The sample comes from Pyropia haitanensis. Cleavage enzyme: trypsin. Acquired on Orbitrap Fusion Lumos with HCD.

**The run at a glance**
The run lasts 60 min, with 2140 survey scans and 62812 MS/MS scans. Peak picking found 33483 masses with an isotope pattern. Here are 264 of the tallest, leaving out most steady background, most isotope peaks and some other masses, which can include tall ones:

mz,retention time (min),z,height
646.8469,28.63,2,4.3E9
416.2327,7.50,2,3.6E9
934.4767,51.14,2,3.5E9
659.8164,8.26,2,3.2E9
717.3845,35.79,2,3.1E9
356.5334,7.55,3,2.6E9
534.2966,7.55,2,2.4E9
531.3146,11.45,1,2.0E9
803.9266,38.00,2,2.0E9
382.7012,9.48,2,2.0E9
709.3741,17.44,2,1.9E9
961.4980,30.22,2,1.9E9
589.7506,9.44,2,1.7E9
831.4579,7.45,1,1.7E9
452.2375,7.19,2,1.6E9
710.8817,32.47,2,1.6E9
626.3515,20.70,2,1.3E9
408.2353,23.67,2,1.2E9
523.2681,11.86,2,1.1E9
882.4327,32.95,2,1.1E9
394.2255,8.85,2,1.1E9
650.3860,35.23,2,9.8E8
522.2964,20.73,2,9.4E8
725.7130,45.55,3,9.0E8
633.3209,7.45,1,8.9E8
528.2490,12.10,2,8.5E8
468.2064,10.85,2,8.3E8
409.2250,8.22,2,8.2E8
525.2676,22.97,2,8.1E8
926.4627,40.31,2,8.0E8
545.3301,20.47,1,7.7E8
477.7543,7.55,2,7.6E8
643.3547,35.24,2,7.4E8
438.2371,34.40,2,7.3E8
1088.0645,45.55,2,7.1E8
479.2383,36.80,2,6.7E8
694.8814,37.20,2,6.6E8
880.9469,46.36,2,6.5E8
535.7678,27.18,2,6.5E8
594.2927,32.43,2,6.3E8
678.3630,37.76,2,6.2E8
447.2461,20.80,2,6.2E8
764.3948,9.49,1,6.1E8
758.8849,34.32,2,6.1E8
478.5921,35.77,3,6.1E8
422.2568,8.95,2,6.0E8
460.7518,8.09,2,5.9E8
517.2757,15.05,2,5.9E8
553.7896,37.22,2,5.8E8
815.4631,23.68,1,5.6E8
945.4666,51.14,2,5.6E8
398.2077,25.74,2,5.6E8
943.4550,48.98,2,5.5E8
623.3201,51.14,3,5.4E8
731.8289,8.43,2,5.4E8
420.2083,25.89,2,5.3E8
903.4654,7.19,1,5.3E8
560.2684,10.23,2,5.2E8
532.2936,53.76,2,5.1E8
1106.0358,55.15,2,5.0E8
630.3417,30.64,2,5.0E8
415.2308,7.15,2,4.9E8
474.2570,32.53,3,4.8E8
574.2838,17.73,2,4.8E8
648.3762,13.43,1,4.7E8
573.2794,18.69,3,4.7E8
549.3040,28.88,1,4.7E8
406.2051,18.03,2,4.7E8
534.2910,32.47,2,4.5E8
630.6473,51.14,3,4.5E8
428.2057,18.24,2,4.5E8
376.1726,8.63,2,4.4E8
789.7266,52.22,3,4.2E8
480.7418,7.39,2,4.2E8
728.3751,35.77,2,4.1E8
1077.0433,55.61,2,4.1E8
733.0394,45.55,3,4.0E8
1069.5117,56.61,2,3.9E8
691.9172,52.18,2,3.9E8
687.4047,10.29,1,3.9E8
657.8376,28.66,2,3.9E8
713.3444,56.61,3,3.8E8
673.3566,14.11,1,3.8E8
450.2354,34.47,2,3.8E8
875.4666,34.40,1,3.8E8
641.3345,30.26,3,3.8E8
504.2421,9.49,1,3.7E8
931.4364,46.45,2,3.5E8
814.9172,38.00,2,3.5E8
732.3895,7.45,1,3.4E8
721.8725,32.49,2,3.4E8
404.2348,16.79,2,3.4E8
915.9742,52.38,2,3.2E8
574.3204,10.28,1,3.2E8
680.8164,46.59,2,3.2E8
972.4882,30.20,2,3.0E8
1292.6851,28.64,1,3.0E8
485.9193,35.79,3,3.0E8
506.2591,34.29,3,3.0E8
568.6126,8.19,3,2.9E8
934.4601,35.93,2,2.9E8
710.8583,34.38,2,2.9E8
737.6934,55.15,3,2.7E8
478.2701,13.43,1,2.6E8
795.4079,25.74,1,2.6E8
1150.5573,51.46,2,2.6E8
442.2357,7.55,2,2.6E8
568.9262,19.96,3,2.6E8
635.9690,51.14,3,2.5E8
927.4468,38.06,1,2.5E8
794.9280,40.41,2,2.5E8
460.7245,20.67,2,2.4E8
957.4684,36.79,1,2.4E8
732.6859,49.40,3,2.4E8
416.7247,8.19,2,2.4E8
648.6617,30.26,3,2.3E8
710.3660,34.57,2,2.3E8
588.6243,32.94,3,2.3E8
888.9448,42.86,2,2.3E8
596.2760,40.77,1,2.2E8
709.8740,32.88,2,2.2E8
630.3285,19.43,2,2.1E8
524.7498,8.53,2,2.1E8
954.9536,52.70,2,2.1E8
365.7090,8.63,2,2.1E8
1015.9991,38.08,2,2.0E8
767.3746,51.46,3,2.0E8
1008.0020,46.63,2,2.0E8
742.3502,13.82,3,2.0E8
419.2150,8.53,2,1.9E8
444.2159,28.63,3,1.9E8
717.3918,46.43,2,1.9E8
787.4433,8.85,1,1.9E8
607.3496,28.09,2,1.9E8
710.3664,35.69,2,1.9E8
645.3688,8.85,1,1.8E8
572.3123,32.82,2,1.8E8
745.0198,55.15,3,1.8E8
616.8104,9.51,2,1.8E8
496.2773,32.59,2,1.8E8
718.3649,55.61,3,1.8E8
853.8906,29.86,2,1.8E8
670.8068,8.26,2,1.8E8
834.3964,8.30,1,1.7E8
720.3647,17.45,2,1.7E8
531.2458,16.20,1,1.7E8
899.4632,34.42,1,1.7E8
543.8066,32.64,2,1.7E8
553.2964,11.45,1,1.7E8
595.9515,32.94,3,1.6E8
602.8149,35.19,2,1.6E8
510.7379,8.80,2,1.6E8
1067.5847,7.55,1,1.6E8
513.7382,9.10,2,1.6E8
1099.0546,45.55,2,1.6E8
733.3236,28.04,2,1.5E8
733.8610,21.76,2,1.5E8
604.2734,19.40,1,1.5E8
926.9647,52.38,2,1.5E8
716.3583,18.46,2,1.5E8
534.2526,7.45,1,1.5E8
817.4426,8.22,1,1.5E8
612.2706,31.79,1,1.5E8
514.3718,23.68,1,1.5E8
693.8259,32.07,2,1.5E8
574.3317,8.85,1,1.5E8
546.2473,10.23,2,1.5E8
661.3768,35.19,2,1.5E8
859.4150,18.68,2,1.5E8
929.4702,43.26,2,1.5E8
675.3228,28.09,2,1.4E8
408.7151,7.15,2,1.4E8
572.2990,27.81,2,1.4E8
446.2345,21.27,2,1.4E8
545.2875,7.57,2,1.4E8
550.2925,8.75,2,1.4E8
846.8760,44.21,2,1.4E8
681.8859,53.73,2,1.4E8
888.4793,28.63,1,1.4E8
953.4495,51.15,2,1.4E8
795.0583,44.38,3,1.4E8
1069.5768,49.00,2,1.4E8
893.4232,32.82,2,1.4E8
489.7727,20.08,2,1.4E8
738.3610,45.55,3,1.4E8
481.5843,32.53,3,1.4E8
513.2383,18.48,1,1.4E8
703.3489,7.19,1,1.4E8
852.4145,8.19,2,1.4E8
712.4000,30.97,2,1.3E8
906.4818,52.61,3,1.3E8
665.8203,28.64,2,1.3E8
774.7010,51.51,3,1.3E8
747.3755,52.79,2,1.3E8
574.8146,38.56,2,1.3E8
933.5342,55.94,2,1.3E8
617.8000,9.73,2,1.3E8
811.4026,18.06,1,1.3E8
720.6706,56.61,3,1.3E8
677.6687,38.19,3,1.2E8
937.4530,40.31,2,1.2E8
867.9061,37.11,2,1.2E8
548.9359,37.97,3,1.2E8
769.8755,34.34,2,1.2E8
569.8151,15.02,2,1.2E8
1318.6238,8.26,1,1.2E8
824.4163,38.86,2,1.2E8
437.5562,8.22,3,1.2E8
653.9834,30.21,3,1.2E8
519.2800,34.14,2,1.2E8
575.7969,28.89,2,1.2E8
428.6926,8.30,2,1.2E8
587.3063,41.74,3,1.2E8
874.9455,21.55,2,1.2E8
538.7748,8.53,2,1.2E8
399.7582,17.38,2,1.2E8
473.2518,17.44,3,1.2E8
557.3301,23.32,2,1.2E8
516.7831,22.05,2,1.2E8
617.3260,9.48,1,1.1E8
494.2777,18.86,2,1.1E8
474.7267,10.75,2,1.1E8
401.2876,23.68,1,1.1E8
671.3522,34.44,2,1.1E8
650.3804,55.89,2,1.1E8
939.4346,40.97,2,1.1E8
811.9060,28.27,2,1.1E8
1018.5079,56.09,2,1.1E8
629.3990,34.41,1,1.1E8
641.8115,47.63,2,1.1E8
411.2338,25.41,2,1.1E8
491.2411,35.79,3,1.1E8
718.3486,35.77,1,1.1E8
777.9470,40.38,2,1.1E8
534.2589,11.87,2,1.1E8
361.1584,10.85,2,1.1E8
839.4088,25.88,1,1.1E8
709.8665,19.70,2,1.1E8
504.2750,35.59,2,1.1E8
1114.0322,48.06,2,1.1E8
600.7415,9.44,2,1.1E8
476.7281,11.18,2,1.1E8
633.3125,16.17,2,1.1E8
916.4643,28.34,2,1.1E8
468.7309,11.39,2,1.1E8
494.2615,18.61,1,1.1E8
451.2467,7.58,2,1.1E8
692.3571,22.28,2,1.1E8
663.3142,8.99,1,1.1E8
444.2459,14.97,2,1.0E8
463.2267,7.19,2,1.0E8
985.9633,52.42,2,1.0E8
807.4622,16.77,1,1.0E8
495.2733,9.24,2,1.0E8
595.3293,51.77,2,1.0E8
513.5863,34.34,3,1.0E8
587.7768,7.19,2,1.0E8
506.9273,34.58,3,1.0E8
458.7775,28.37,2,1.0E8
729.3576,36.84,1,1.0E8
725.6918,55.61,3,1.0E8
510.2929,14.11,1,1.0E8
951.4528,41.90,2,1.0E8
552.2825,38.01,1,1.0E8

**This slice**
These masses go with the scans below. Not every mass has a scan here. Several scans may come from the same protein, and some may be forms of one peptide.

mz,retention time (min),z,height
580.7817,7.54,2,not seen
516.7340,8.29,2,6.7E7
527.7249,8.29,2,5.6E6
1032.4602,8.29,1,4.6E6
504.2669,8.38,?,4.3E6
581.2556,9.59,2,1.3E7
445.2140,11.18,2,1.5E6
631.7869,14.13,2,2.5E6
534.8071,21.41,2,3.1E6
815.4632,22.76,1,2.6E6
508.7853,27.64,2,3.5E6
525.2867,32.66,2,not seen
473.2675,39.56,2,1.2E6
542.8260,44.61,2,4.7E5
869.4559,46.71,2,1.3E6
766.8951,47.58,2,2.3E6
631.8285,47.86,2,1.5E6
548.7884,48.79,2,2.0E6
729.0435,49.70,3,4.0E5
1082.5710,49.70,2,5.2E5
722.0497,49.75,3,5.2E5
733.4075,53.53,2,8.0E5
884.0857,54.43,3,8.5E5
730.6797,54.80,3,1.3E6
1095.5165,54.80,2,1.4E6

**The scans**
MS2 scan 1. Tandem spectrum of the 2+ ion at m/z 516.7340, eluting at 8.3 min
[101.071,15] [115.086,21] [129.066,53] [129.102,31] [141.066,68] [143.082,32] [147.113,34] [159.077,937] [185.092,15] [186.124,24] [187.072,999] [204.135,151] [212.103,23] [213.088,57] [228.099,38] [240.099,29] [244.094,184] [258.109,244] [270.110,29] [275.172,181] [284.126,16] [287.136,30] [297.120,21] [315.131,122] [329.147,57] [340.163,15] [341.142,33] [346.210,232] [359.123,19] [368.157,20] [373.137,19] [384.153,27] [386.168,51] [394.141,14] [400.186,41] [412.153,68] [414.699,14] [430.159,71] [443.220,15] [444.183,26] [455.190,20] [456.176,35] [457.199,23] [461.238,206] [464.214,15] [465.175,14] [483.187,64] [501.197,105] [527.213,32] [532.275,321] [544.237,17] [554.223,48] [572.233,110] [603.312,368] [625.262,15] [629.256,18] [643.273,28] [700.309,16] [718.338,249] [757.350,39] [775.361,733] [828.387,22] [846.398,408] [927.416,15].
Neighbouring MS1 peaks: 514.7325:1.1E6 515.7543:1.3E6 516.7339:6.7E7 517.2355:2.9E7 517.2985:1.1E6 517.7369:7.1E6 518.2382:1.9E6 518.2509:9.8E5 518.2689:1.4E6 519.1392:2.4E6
Best candidate: DAAGDAADAAGK - 99%
Explained peaks: internal AG-CO (101.071), internal AA-CO (115.086), internal AG (129.066), y1-H2O (129.102), internal AA (143.082), y1 (147.113), a2 (159.077), y2-H2O (186.124), b2 (187.072), y2 (204.135), b3-H2O (240.099), internal AGD (244.094), b3 (258.109), y3 (275.172), a4 (287.136), b4-H2O (297.120), b4 (315.131), internal AADA (329.147), y4 (346.210), internal DAAD (373.137), y10-H2O^2 (414.699), b5 (430.159), y5 (461.238), b6-H2O (483.187), b6 (501.197), y6 (532.275), a7 (544.237), b7-H2O (554.223), b7 (572.233), y7 (603.312), y8 (718.338), y9-H2O (757.350), y9 (775.361), y10-H2O (828.387), y10 (846.398)

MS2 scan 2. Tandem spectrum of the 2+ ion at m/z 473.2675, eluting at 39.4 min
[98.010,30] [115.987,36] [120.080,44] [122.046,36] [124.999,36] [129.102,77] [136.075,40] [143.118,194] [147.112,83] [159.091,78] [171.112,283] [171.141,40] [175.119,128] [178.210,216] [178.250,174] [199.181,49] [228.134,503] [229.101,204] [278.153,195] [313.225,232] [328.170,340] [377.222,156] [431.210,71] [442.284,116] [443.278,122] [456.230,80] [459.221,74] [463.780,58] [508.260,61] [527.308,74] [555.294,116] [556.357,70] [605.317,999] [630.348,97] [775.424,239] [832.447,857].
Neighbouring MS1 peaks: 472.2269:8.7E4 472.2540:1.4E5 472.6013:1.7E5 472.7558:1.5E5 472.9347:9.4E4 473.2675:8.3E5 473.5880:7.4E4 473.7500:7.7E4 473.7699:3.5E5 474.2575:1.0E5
Best candidate: LGGLPMVMK - 99%
Explained peaks: y1-H2O (129.102), a2 (143.118), y1 (147.112), b2 (171.112), b3 (228.134), internal PM (229.101), y2 (278.153), internal PMV (328.170), y3 (377.222), y4 (508.260), y5 (605.317), y7 (775.424), y8 (832.447)

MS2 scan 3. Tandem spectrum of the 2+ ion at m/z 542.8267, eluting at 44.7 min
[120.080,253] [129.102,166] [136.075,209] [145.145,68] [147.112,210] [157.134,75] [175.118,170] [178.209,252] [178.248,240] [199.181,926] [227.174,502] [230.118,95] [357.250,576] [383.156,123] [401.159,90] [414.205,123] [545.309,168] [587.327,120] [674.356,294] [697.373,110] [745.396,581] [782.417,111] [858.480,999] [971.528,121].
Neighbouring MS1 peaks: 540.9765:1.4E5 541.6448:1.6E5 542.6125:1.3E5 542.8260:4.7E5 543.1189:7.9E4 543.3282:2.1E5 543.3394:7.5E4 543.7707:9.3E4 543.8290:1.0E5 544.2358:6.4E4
Best candidate: LLLAEGMPLK - 98%
Explained peaks: y1-H2O (129.102), y1 (147.112), a2 (199.181), b2 (227.174), y3 (357.250), y5 (545.309), y6 (674.356), y7 (745.396), y8 (858.480)

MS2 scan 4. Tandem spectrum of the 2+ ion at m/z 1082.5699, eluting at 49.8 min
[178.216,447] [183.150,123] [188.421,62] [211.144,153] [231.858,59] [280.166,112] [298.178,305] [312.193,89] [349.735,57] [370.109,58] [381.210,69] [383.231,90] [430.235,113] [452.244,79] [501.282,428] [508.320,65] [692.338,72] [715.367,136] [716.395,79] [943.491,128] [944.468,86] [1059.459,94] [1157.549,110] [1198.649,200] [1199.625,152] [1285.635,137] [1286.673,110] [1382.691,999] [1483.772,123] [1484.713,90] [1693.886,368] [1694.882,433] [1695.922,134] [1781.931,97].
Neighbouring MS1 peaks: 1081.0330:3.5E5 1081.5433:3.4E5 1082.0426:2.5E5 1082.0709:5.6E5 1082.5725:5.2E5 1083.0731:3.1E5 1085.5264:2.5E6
Best candidate: ATPLSPLTPGAVDLDVDAPASR isolated at M+1 - 90%
Explained peaks: internal PL-CO (183.150), internal PL (211.144), internal PLS-H2O (280.166), internal PLS (298.178), internal TPL (312.193), b4 (383.231), y4 (430.235), b5-H2O (452.244), y5 (501.282), y7 (715.367), y9 (943.491), y13 (1285.635), y14 (1382.691), y17 (1693.886), y17+i (1694.882)

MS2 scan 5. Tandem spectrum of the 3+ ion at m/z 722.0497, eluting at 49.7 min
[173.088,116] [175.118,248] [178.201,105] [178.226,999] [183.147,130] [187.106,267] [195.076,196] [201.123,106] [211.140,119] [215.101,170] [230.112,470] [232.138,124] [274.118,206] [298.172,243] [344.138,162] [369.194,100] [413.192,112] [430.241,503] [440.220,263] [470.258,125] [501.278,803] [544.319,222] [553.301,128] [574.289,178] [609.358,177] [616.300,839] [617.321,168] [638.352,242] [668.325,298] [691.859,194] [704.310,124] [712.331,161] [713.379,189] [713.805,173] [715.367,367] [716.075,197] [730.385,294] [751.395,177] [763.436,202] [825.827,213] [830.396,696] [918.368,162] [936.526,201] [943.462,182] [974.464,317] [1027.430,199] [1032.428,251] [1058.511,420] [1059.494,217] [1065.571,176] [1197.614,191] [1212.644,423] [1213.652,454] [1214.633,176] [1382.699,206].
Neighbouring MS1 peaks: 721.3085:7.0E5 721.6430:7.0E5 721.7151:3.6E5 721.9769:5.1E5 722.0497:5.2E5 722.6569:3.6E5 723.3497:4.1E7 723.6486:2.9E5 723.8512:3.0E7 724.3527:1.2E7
Best candidate: ATPLSPLTPGAVDLDVDAPASR isolated at M+1 - 90%
Explained peaks: y1 (175.118), y4 (430.241), b5 (470.258), y5 (501.278), internal PGAVDL (553.301), internal PLSPLT (609.358), y6 (616.300), y14^2 (691.859), y7 (715.367), b8-H2O (763.436), y8 (830.396), y10 (1058.511), y14 (1382.699)

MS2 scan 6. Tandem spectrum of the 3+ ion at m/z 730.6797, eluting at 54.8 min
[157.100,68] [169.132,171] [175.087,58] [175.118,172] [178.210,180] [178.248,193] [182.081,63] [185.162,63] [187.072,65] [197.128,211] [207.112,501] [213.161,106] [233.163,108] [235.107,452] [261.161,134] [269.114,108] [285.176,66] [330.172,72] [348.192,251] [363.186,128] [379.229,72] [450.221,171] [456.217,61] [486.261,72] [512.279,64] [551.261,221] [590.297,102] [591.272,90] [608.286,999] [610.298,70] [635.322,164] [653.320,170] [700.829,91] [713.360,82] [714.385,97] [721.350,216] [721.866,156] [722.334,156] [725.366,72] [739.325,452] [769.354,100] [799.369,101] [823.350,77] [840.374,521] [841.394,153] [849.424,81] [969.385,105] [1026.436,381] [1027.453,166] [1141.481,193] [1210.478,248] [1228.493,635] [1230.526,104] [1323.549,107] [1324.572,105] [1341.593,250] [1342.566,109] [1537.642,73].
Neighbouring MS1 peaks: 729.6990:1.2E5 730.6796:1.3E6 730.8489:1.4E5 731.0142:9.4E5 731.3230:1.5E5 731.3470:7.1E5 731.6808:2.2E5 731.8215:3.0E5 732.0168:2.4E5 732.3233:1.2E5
Best candidate: SFLFGTPVISDGETMGTSGMR - 99%
Explained peaks: internal PV-CO (169.132), y1 (175.118), internal GE (187.072), internal PV (197.128), a2 (207.112), internal VI (213.161), internal FL-CO (233.163), b2 (235.107), internal FL (261.161), b3 (348.192), y3 (363.186), y4 (450.221), y5 (551.261), y6 (608.286), b6-H2O (635.322), b6 (653.320), y7 (739.325), y15^2 (769.354), y8-NH3 (823.350), y8 (840.374), y10 (1026.436), y11 (1141.481), y12-H2O (1210.478), y12 (1228.493), y13-H2O (1323.549), y13-NH3 (1324.572), y13 (1341.593)

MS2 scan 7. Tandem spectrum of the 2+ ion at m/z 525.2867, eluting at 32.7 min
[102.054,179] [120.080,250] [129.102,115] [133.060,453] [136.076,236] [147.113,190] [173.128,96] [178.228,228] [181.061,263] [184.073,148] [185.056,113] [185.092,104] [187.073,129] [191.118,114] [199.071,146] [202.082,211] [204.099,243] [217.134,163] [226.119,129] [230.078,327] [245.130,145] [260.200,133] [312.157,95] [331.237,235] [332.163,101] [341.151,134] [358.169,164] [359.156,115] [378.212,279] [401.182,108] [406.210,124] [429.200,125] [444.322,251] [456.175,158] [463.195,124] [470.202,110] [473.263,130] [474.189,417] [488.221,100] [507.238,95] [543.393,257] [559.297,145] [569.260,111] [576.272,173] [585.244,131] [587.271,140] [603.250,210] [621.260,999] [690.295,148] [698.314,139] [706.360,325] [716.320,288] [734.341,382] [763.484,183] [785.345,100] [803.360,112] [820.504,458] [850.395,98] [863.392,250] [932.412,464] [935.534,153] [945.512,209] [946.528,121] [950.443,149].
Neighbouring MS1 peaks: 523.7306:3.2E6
Best candidate: NDGGYVLALK - 98%
Explained peaks: immonium Y (136.076), y1 (147.113), a2 (202.082), b2 (230.078), y2 (260.200), y3 (331.237), y4 (444.322), y5 (543.393), y7 (763.484), y8 (820.504), y9 (935.534)

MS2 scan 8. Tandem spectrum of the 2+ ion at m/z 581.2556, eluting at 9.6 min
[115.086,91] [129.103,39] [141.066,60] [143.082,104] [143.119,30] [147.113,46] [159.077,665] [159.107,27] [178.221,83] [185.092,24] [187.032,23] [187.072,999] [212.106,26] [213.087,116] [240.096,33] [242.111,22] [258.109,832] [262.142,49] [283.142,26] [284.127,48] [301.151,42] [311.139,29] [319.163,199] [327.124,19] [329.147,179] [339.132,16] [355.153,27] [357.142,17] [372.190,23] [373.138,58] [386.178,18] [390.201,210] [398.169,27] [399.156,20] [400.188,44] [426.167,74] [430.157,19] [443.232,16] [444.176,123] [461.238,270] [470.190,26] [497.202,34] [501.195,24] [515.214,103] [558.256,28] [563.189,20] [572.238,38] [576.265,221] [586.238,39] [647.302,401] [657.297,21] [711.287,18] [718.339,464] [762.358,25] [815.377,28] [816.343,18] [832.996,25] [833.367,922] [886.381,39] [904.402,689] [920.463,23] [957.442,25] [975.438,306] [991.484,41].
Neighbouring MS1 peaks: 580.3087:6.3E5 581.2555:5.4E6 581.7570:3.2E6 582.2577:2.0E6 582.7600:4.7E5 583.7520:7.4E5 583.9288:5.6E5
Best candidate: DAAADAGADAKDA - 99%
Explained peaks: internal AA-CO (115.086), internal AA (143.082), a2 (159.077), b2 (187.072), b3-H2O (240.096), b3 (258.109), a4 (301.151), b4-H2O (311.139), b4 (329.147), b5-H2O (426.167), b5 (444.176), b6-H2O (497.202), b6 (515.214), b7 (572.238), y7 (647.302), y8 (718.339), y9-NH3 (816.343), y9 (833.367), y10-H2O (886.381), y10 (904.402), b11 (957.442), y11 (975.438)

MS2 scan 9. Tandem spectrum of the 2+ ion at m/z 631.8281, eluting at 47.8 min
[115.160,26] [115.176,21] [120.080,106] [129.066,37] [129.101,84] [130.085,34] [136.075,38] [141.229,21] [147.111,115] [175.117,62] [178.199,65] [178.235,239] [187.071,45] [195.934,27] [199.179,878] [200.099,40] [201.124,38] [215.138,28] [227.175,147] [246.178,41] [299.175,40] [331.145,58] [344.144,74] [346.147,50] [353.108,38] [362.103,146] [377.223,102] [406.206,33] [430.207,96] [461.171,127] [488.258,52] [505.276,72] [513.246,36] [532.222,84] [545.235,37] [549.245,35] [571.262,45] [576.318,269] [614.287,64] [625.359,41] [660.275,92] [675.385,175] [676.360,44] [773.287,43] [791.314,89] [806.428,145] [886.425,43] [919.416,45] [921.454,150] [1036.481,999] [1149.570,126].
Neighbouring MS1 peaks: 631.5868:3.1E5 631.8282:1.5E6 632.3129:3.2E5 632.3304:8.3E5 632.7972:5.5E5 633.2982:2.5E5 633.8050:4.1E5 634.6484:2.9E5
Best candidate: LIDDMVAQMVK - 99%
Explained peaks: y1-H2O (129.101), y1-NH3 (130.085), y1 (147.111), a2 (199.179), b2 (227.175), y2 (246.178), internal AQM (331.145), internal IDD (344.144), internal DDM (362.103), y3 (377.223), internal DDMV (461.171), y4-NH3 (488.258), y4 (505.276), y5 (576.318), y6 (675.385), y7 (806.428), b8 (886.425), y8 (921.454), y9 (1036.481), y10 (1149.570)

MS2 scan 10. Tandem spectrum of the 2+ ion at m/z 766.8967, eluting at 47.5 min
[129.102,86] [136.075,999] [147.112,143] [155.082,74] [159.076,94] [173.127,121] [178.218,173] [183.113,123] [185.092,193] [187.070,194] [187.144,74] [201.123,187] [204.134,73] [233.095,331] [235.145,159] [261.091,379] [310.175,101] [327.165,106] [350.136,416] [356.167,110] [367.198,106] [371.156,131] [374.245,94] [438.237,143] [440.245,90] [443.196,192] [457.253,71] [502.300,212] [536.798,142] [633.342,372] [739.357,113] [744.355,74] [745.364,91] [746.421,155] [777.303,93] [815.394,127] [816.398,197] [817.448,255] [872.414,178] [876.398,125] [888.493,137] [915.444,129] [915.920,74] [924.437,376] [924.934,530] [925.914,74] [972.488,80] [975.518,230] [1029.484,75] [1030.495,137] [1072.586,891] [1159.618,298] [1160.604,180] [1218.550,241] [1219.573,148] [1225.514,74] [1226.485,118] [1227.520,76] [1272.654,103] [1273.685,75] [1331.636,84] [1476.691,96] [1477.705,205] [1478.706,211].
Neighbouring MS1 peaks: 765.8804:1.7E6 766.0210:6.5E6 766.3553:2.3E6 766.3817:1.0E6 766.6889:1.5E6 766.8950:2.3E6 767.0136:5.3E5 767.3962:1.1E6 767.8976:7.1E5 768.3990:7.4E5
Best candidate: EMLSPSAAIMGAGLGK - 99%
Explained peaks: y1-H2O (129.102), y1 (147.112), y2 (204.134), a2 (233.095), b2 (261.091), internal PSAA (327.165), b3-H2O (356.167), y4 (374.245), b4-H2O (443.196), y6 (502.300), y12^2 (536.798), y7 (633.342), y8 (746.421), y9 (817.448), y10 (888.493), y11 (975.518), y12 (1072.586), y13 (1159.618)

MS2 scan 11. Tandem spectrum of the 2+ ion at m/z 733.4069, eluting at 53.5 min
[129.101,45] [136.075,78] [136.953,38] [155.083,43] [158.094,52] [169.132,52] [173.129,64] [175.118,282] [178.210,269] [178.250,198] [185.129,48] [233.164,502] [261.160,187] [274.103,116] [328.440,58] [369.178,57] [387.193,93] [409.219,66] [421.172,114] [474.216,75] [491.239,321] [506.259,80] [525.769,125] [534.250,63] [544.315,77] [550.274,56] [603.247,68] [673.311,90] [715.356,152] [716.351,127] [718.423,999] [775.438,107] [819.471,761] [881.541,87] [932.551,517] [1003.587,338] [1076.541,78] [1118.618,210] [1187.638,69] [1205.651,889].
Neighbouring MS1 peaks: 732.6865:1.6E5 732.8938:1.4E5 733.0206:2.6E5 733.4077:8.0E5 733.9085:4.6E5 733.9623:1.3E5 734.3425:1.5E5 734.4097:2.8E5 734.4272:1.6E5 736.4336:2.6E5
Best candidate: IFSDALTPVLAYR - 99%
Explained peaks: immonium Y (136.075), y1-NH3 (158.094), y1 (175.118), internal AL (185.129), a2 (233.164), b2 (261.160), internal SDA (274.103), y3 (409.219), internal FSDA (421.172), a5 (506.259), b5 (534.250), internal PVLAY (544.315), y6 (718.423), y7 (819.471), y8 (932.551), y9 (1003.587), y10 (1118.618), y11-H2O (1187.638), y11 (1205.651)

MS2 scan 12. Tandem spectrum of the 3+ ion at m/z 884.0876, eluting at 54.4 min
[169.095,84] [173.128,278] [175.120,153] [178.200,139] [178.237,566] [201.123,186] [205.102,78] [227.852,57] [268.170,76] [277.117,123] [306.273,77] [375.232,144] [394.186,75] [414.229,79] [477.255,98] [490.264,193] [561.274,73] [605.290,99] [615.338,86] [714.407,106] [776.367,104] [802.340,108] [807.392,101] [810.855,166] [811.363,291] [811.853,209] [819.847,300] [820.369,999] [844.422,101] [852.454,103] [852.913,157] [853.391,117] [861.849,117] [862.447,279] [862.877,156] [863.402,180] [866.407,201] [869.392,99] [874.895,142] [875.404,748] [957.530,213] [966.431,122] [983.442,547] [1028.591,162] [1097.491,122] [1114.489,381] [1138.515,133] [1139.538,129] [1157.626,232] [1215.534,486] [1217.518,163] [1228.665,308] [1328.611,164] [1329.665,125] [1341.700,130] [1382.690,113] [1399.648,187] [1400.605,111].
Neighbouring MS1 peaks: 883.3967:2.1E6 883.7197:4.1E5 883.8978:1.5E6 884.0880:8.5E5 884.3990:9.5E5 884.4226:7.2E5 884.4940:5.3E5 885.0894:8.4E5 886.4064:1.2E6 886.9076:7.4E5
Best candidate: TVFEFGQGQSGIALTMYNTDDSIR - 99%
Explained peaks: a2 (173.128), y1 (175.120), b2 (201.123), y3 (375.232), y4 (490.264), y5 (605.290), y14-H2O^2 (776.367), y7 (820.369), b8 (866.407), y8-NH3 (966.431), y8 (983.442), y9 (1114.489), b11 (1138.515), y10 (1215.534), y11 (1328.611), y12 (1399.648)

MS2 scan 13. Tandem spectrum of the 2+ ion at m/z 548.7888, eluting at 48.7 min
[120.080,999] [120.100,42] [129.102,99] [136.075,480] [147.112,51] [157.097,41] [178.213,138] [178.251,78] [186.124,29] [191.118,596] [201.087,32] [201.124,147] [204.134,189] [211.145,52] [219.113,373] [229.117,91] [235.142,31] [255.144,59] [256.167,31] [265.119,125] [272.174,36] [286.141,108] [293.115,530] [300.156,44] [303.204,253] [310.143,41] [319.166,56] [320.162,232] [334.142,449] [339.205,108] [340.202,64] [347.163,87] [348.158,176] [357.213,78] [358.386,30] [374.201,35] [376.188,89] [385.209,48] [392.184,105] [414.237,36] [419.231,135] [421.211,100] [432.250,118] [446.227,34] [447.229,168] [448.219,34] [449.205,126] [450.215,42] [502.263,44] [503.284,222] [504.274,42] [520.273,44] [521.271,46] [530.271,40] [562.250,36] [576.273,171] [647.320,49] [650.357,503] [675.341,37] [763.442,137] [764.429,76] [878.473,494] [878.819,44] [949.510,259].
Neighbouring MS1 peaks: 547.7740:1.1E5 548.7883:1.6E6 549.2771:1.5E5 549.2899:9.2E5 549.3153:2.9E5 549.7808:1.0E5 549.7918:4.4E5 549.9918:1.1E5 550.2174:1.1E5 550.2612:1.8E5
Best candidate: FADIFAEVGK - 99%
Explained peaks: immonium F (120.080), y1-H2O (129.102), y1 (147.112), internal VG (157.097), y2-H2O (186.124), a2 (191.118), internal AE (201.087), y2 (204.134), b2 (219.113), internal EVG (286.141), internal ADI (300.156), y3 (303.204), b3 (334.142), internal FAE (348.158), internal DIF (376.188), y4-H2O (414.237), a4 (419.231), y4 (432.250), b4 (447.229), y5 (503.284), b5-H2O (576.273), b6-H2O (647.320), y6 (650.357), y7 (763.442), y8 (878.473), y9 (949.510)

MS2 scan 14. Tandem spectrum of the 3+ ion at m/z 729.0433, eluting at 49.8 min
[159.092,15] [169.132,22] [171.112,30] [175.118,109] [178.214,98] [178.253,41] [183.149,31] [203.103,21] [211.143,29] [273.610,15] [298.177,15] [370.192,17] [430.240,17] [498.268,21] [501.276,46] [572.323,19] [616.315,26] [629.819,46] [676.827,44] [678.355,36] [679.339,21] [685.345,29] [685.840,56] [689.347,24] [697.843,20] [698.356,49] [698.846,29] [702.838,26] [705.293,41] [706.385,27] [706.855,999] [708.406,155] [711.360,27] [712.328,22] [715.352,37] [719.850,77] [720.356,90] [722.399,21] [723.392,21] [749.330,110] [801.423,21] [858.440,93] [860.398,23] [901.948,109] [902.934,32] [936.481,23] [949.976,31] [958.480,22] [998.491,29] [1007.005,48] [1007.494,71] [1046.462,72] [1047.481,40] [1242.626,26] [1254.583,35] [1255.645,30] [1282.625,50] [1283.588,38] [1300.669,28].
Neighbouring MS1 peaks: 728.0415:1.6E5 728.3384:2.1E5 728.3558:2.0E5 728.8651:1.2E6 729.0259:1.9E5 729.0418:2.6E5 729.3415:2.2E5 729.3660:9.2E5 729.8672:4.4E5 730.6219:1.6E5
Best candidate: ATPLSPLTPGAVDLDVDAPASR plus a sodium ion in place of a proton (+21.982 Da), site not determined - 40%
Explained peaks: y1 (175.118), y4 (430.240), y5 (501.276), y7-NH3 (698.356), y14^2 (702.838), y17^2 (858.440), y18^2 (901.948), y19-NH3^2 (949.976), y19^2 (958.480), y20-NH3^2 (998.491), y20^2 (1007.005), b13 (1242.626)

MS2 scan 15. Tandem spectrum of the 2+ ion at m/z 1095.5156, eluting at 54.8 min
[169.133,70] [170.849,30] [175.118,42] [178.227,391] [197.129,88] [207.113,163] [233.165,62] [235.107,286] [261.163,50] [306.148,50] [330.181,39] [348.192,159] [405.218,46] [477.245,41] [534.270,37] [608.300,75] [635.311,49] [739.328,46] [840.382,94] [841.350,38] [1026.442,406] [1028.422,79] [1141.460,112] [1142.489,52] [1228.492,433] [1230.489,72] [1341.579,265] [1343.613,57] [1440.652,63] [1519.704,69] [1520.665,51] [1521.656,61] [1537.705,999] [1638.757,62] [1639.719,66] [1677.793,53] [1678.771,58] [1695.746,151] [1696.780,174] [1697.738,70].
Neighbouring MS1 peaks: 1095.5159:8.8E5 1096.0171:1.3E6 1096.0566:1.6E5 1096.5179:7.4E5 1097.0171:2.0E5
The same neutral mass as scan 6, in a different charge state and at about the same time. The peaks in common include that scan's b3, y1, y7, y8, y10, y11, y12 and y13.
Best candidate: SFLFGTPVISDGETMGTSGMR - 99%
Explained peaks: internal PV-CO (169.133), y1 (175.118), internal PV (197.129), a2 (207.113), b2 (235.107), internal FGT (306.148), b3-H2O (330.181), b3 (348.192), b4-H2O (477.245), b5-H2O (534.270), b6-H2O (635.311), y7 (739.328), y8 (840.382), y10 (1026.442), y11 (1141.460), y12 (1228.492), y13 (1341.579), y14 (1440.652), y15-H2O (1519.704), y15-NH3 (1520.665), y15-NH3+i (1521.656), y15 (1537.705), y16 (1638.757), y17-NH3 (1678.771), y17 (1695.746)

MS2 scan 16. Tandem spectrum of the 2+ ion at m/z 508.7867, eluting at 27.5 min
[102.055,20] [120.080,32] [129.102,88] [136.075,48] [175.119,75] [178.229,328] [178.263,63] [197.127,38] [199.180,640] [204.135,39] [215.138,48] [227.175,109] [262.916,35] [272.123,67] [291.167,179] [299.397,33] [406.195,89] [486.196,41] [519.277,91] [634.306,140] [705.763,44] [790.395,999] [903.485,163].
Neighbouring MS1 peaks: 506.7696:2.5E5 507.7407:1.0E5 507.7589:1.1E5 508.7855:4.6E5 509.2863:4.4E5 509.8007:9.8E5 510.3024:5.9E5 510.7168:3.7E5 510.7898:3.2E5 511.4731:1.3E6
Best candidate: IIGVDIDSGK - 99%
Explained peaks: y1-H2O (129.102), a2 (199.180), y2 (204.135), b2 (227.175), internal GVD (272.123), y3 (291.167), y4 (406.195), y5 (519.277), y6 (634.306), y8 (790.395), y9 (903.485)

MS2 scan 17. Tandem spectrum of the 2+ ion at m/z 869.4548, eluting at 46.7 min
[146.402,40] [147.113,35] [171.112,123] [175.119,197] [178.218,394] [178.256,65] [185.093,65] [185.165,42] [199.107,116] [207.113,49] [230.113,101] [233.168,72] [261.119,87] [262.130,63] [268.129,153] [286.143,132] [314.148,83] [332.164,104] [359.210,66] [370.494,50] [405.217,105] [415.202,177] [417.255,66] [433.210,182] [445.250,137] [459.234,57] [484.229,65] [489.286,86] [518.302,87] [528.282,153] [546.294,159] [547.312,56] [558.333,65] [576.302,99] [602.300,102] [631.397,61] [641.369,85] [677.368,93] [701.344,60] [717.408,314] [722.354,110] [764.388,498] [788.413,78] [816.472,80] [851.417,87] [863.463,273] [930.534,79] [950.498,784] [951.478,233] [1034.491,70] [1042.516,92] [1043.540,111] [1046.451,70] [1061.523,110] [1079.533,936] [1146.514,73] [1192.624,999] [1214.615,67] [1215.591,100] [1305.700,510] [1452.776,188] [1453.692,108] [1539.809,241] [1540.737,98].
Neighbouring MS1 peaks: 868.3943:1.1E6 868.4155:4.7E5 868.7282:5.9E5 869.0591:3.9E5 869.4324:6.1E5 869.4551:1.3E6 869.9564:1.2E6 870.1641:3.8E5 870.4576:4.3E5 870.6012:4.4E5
Best candidate: TPSFLLESVSTSGTVGR - 99%
Explained peaks: a2 (171.112), y1 (175.119), internal PS (185.093), b2 (199.107), b3-H2O (268.129), b3 (286.143), internal PSF (332.164), a4 (405.217), b4-H2O (415.202), b4 (433.210), internal PSFL (445.250), y5 (489.286), a5 (518.302), b5-H2O (528.282), b5 (546.294), internal PSFLL (558.333), y6 (576.302), b6-H2O (641.369), y7 (677.368), y8 (764.388), b7 (788.413), y9 (863.463), y10 (950.498), b10-H2O (1043.540), y11-H2O (1061.523), y11 (1079.533), y12 (1192.624), y13 (1305.700), y14 (1452.776), y15 (1539.809)

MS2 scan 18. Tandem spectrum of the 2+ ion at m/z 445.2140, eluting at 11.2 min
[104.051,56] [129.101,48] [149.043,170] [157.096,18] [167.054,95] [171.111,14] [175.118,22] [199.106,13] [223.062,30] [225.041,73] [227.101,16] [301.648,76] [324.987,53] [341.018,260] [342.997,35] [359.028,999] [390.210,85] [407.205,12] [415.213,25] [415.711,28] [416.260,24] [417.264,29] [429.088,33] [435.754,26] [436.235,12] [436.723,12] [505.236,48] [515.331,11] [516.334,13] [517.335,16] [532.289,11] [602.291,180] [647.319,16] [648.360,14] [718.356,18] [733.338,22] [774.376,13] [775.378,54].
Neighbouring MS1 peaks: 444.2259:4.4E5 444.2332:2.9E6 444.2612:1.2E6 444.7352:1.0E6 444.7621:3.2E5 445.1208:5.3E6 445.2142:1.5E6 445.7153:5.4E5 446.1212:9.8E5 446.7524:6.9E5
Best candidate: GVMPDGTGR - 90%
Explained peaks: immonium M (104.051), a2 (129.101), b2 (157.096), y1 (175.118), y6^2 (301.648), y4 (390.210), y5 (505.236), y6 (602.291), y7 (733.338)

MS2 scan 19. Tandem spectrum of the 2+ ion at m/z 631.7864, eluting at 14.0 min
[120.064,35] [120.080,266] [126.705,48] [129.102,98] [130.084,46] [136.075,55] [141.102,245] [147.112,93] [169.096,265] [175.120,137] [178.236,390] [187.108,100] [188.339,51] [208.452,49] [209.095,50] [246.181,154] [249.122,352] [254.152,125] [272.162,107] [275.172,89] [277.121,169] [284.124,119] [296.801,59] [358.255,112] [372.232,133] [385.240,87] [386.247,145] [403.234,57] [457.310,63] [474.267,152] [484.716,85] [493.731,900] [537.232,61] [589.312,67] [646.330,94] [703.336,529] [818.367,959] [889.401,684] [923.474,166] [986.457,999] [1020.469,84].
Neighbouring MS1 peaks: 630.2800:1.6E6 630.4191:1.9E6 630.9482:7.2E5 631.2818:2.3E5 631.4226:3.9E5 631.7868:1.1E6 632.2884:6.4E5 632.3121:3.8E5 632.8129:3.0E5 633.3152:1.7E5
Best candidate: FEPADGGDAVER - 99%
Explained peaks: immonium F (120.080), internal PA-CO (141.102), internal PA (169.096), y1 (175.120), a2 (249.122), b2 (277.121), internal PAD (284.124), y3 (403.234), y4 (474.267), y10-H2O^2 (484.716), y10^2 (493.731), y7 (703.336), y8 (818.367), y9 (889.401), y10 (986.457)

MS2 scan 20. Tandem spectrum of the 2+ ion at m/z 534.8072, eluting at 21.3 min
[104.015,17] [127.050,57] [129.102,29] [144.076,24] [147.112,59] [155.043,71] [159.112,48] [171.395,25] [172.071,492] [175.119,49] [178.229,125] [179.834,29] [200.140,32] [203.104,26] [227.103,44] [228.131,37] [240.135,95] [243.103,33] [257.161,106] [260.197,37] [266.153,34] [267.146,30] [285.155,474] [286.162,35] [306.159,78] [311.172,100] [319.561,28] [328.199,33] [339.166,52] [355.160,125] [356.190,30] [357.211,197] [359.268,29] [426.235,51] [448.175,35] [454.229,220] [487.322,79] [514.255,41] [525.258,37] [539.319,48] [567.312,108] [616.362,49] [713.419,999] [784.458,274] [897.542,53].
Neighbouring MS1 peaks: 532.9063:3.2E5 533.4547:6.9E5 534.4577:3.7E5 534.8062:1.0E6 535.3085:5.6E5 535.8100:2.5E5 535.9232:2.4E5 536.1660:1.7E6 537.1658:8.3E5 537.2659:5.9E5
Best candidate: GNLAPEGAVIK - 99%
Explained peaks: y1-H2O (129.102), a2 (144.076), y1 (147.112), b2-NH3 (155.043), b2 (172.071), internal PE (227.103), a3 (257.161), y2 (260.197), b3-H2O (267.146), b3 (285.155), a4 (328.199), b4-NH3 (339.166), internal APEG (355.160), b4 (356.190), y7^2 (357.211), y3 (359.268), internal PEGAV (454.229), y5 (487.322), internal PEGAVI (567.312), y6 (616.362), y7 (713.419), y8 (784.458), y9 (897.542)

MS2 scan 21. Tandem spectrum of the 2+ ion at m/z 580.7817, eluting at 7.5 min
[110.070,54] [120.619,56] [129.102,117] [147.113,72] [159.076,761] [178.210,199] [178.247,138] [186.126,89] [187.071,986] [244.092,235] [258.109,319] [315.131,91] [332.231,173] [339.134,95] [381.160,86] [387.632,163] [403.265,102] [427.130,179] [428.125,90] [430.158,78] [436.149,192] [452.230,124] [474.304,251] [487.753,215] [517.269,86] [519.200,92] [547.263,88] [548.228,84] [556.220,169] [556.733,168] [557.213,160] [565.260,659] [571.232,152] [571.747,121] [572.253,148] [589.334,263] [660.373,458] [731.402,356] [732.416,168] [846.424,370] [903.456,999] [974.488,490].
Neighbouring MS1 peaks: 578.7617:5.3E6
Against scan 1, the neutral mass is about 128.10 Da heavier. The peaks in common include that scan's b2, b3, b4, b5 and y1. Moved by the same mass: that scan's y2 to 332.231 (y3 here), y3 to 403.265 (y4 here), y4 to 474.304 (y5 here), y5 to 589.334 (y6 here), y6 to 660.373 (y7 here).
Best candidate: DAAGDAADAAGKK - 99%
Explained peaks: y1-H2O (129.102), y1 (147.113), a2 (159.076), b2 (187.071), internal AGD (244.092), b3 (258.109), b4 (315.131), y3 (332.231), y4 (403.265), b5 (430.158), y10^2 (452.230), y5 (474.304), y11^2 (487.753), y6 (589.334), y7 (660.373), y8 (731.402), y9 (846.424), y10 (903.456), y11 (974.488)

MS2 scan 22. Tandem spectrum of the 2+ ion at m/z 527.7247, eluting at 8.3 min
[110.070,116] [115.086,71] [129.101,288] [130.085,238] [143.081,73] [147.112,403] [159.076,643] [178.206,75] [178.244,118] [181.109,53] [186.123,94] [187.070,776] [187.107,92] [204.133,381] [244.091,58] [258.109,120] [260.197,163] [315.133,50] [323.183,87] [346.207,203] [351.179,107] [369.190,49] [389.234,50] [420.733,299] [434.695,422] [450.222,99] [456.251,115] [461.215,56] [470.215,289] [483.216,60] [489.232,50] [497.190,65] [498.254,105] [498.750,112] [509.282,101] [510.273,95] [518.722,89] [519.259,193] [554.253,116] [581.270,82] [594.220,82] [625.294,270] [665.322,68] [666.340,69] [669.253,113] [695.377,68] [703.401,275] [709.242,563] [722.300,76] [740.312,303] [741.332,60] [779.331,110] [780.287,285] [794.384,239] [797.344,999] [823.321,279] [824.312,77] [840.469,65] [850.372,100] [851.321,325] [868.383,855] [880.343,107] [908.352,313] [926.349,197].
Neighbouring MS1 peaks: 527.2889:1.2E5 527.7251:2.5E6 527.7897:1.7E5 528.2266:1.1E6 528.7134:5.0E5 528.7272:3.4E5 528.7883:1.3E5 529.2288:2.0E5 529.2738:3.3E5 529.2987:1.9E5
Compared with scan 1, this peptide measures about 21.98 Da heavier. The peaks in common include that scan's b2, b3, b4, y1, y2 and y4. Moved by the same mass: that scan's y5 to 483.216, y6 to 554.253, y7 to 625.294, y8 to 740.312, y9 to 797.344.
Best candidate: DAAGDAADAAGK, carrying a sodium ion in place of a proton (+21.982 Da) at an undetermined site - 90%
Explained peaks: internal AA-CO (115.086), y1-H2O (129.101), y1-NH3 (130.085), internal AA (143.081), y1 (147.112), a2 (159.076), y2-H2O (186.123), b2 (187.070), y2-NH3 (187.107), y2 (204.133), b3 (258.109), b4 (315.133), y4 (346.207), y10^2 (434.695), y11-H2O^2 (461.215), y11^2 (470.215), y5 (483.216), prec-H2O^2 (518.722), y6 (554.253), y7 (625.294), b8 (709.242), y8-H2O (722.300), y8 (740.312), y9-H2O (779.331), b9 (780.287), y9 (797.344), a10 (823.321), y10-H2O (850.372), b10 (851.321), y10 (868.383), a11 (880.343), b11 (908.352)

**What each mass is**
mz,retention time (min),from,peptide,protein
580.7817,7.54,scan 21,DAAGDAADAAGKK,Uncharacterized protein (A0ACC3C6P9)
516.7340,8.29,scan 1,DAAGDAADAAGK,Uncharacterized protein (A0ACC3C6P9)
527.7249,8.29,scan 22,"DAAGDAADAAGK, carrying a sodium ion in place of a proton (+21.982 Da) at an undetermined site",Uncharacterized protein (A0ACC3C6P9)
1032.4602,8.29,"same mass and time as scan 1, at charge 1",DAAGDAADAAGK,Uncharacterized protein (A0ACC3C6P9)
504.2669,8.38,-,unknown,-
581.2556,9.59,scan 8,DAAADAGADAKDA,Uncharacterized protein (A0ACC3C6P9)
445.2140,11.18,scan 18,GVMPDGTGR,Uncharacterized protein (A0ACC3CHY9)
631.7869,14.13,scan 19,FEPADGGDAVER,Uncharacterized protein (A0ACC3CBW6)
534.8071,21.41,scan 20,GNLAPEGAVIK,Uncharacterized protein (A0ACC3C881)
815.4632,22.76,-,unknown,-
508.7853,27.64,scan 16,IIGVDIDSGK,Uncharacterized protein (A0ACC3CHY9)
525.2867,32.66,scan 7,NDGGYVLALK,Uncharacterized protein (A0ACC3CBW6)
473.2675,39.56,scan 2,LGGLPMVMK,Uncharacterized protein (A0ACC3C881)
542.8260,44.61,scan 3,LLLAEGMPLK,Uncharacterized protein (A0ACC3CC24)
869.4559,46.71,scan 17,TPSFLLESVSTSGTVGR,Uncharacterized protein (A0ACC3BKN8)
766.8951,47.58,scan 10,EMLSPSAAIMGAGLGK,Uncharacterized protein (A0ACC3C881)
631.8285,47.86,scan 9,LIDDMVAQMVK,Uncharacterized protein (A0ACC3CBW6)
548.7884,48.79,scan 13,FADIFAEVGK,Uncharacterized protein (A0ACC3CBW6)
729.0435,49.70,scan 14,"ATPLSPLTPGAVDLDVDAPASR plus a sodium ion in place of a proton (+21.982 Da), site not determined (only a guess)","Uncharacterized protein (A0ACC3BKN8), if the peptide is right"
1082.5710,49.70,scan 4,ATPLSPLTPGAVDLDVDAPASR isolated at M+1,Uncharacterized protein (A0ACC3BKN8)
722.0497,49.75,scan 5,ATPLSPLTPGAVDLDVDAPASR isolated at M+1,Uncharacterized protein (A0ACC3BKN8)
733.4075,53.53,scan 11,IFSDALTPVLAYR,Uncharacterized protein (A0ACC3BKN8)
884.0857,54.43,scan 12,TVFEFGQGQSGIALTMYNTDDSIR,Uncharacterized protein (A0ACC3CBW6)
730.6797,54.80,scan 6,SFLFGTPVISDGETMGTSGMR,Uncharacterized protein (A0ACC3C881)
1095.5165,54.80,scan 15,SFLFGTPVISDGETMGTSGMR,Uncharacterized protein (A0ACC3C881)

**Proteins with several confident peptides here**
- Scans 1, 8, 21 and 22: 3 peptides of Uncharacterized protein (I4F81_008190, A0ACC3C6P9, Pyropia yezoensis). These scans cover residues 86-98 and 126-138 of its 372 residues.
- Scans 2, 6, 10, 15 and 20: 4 peptides of Uncharacterized protein (I4F81_008859, A0ACC3C881, Pyropia yezoensis). These scans cover residues 142-162, 397-405, 461-471 and 523-538 of its 633 residues.
- Scans 4, 5, 11 and 17: 3 peptides of Uncharacterized protein (I4F81_001130, A0ACC3BKN8, Pyropia yezoensis). These scans cover residues 59-71, 81-97 and 222-243 of its 532 residues. Scan 14 may belong here too.
- Scans 7, 9, 12, 13 and 19: 5 peptides of Uncharacterized protein (I4F81_010187, A0ACC3CBW6, Pyropia yezoensis). These scans cover residues 231-266, 299-308 and 319-339 of its 413 residues.
- Scans 16 and 18: 2 peptides of Uncharacterized protein (I4F81_011868, A0ACC3CHY9, Pyropia yezoensis). These scans cover residues 103-111 and 203-212 of its 359 residues.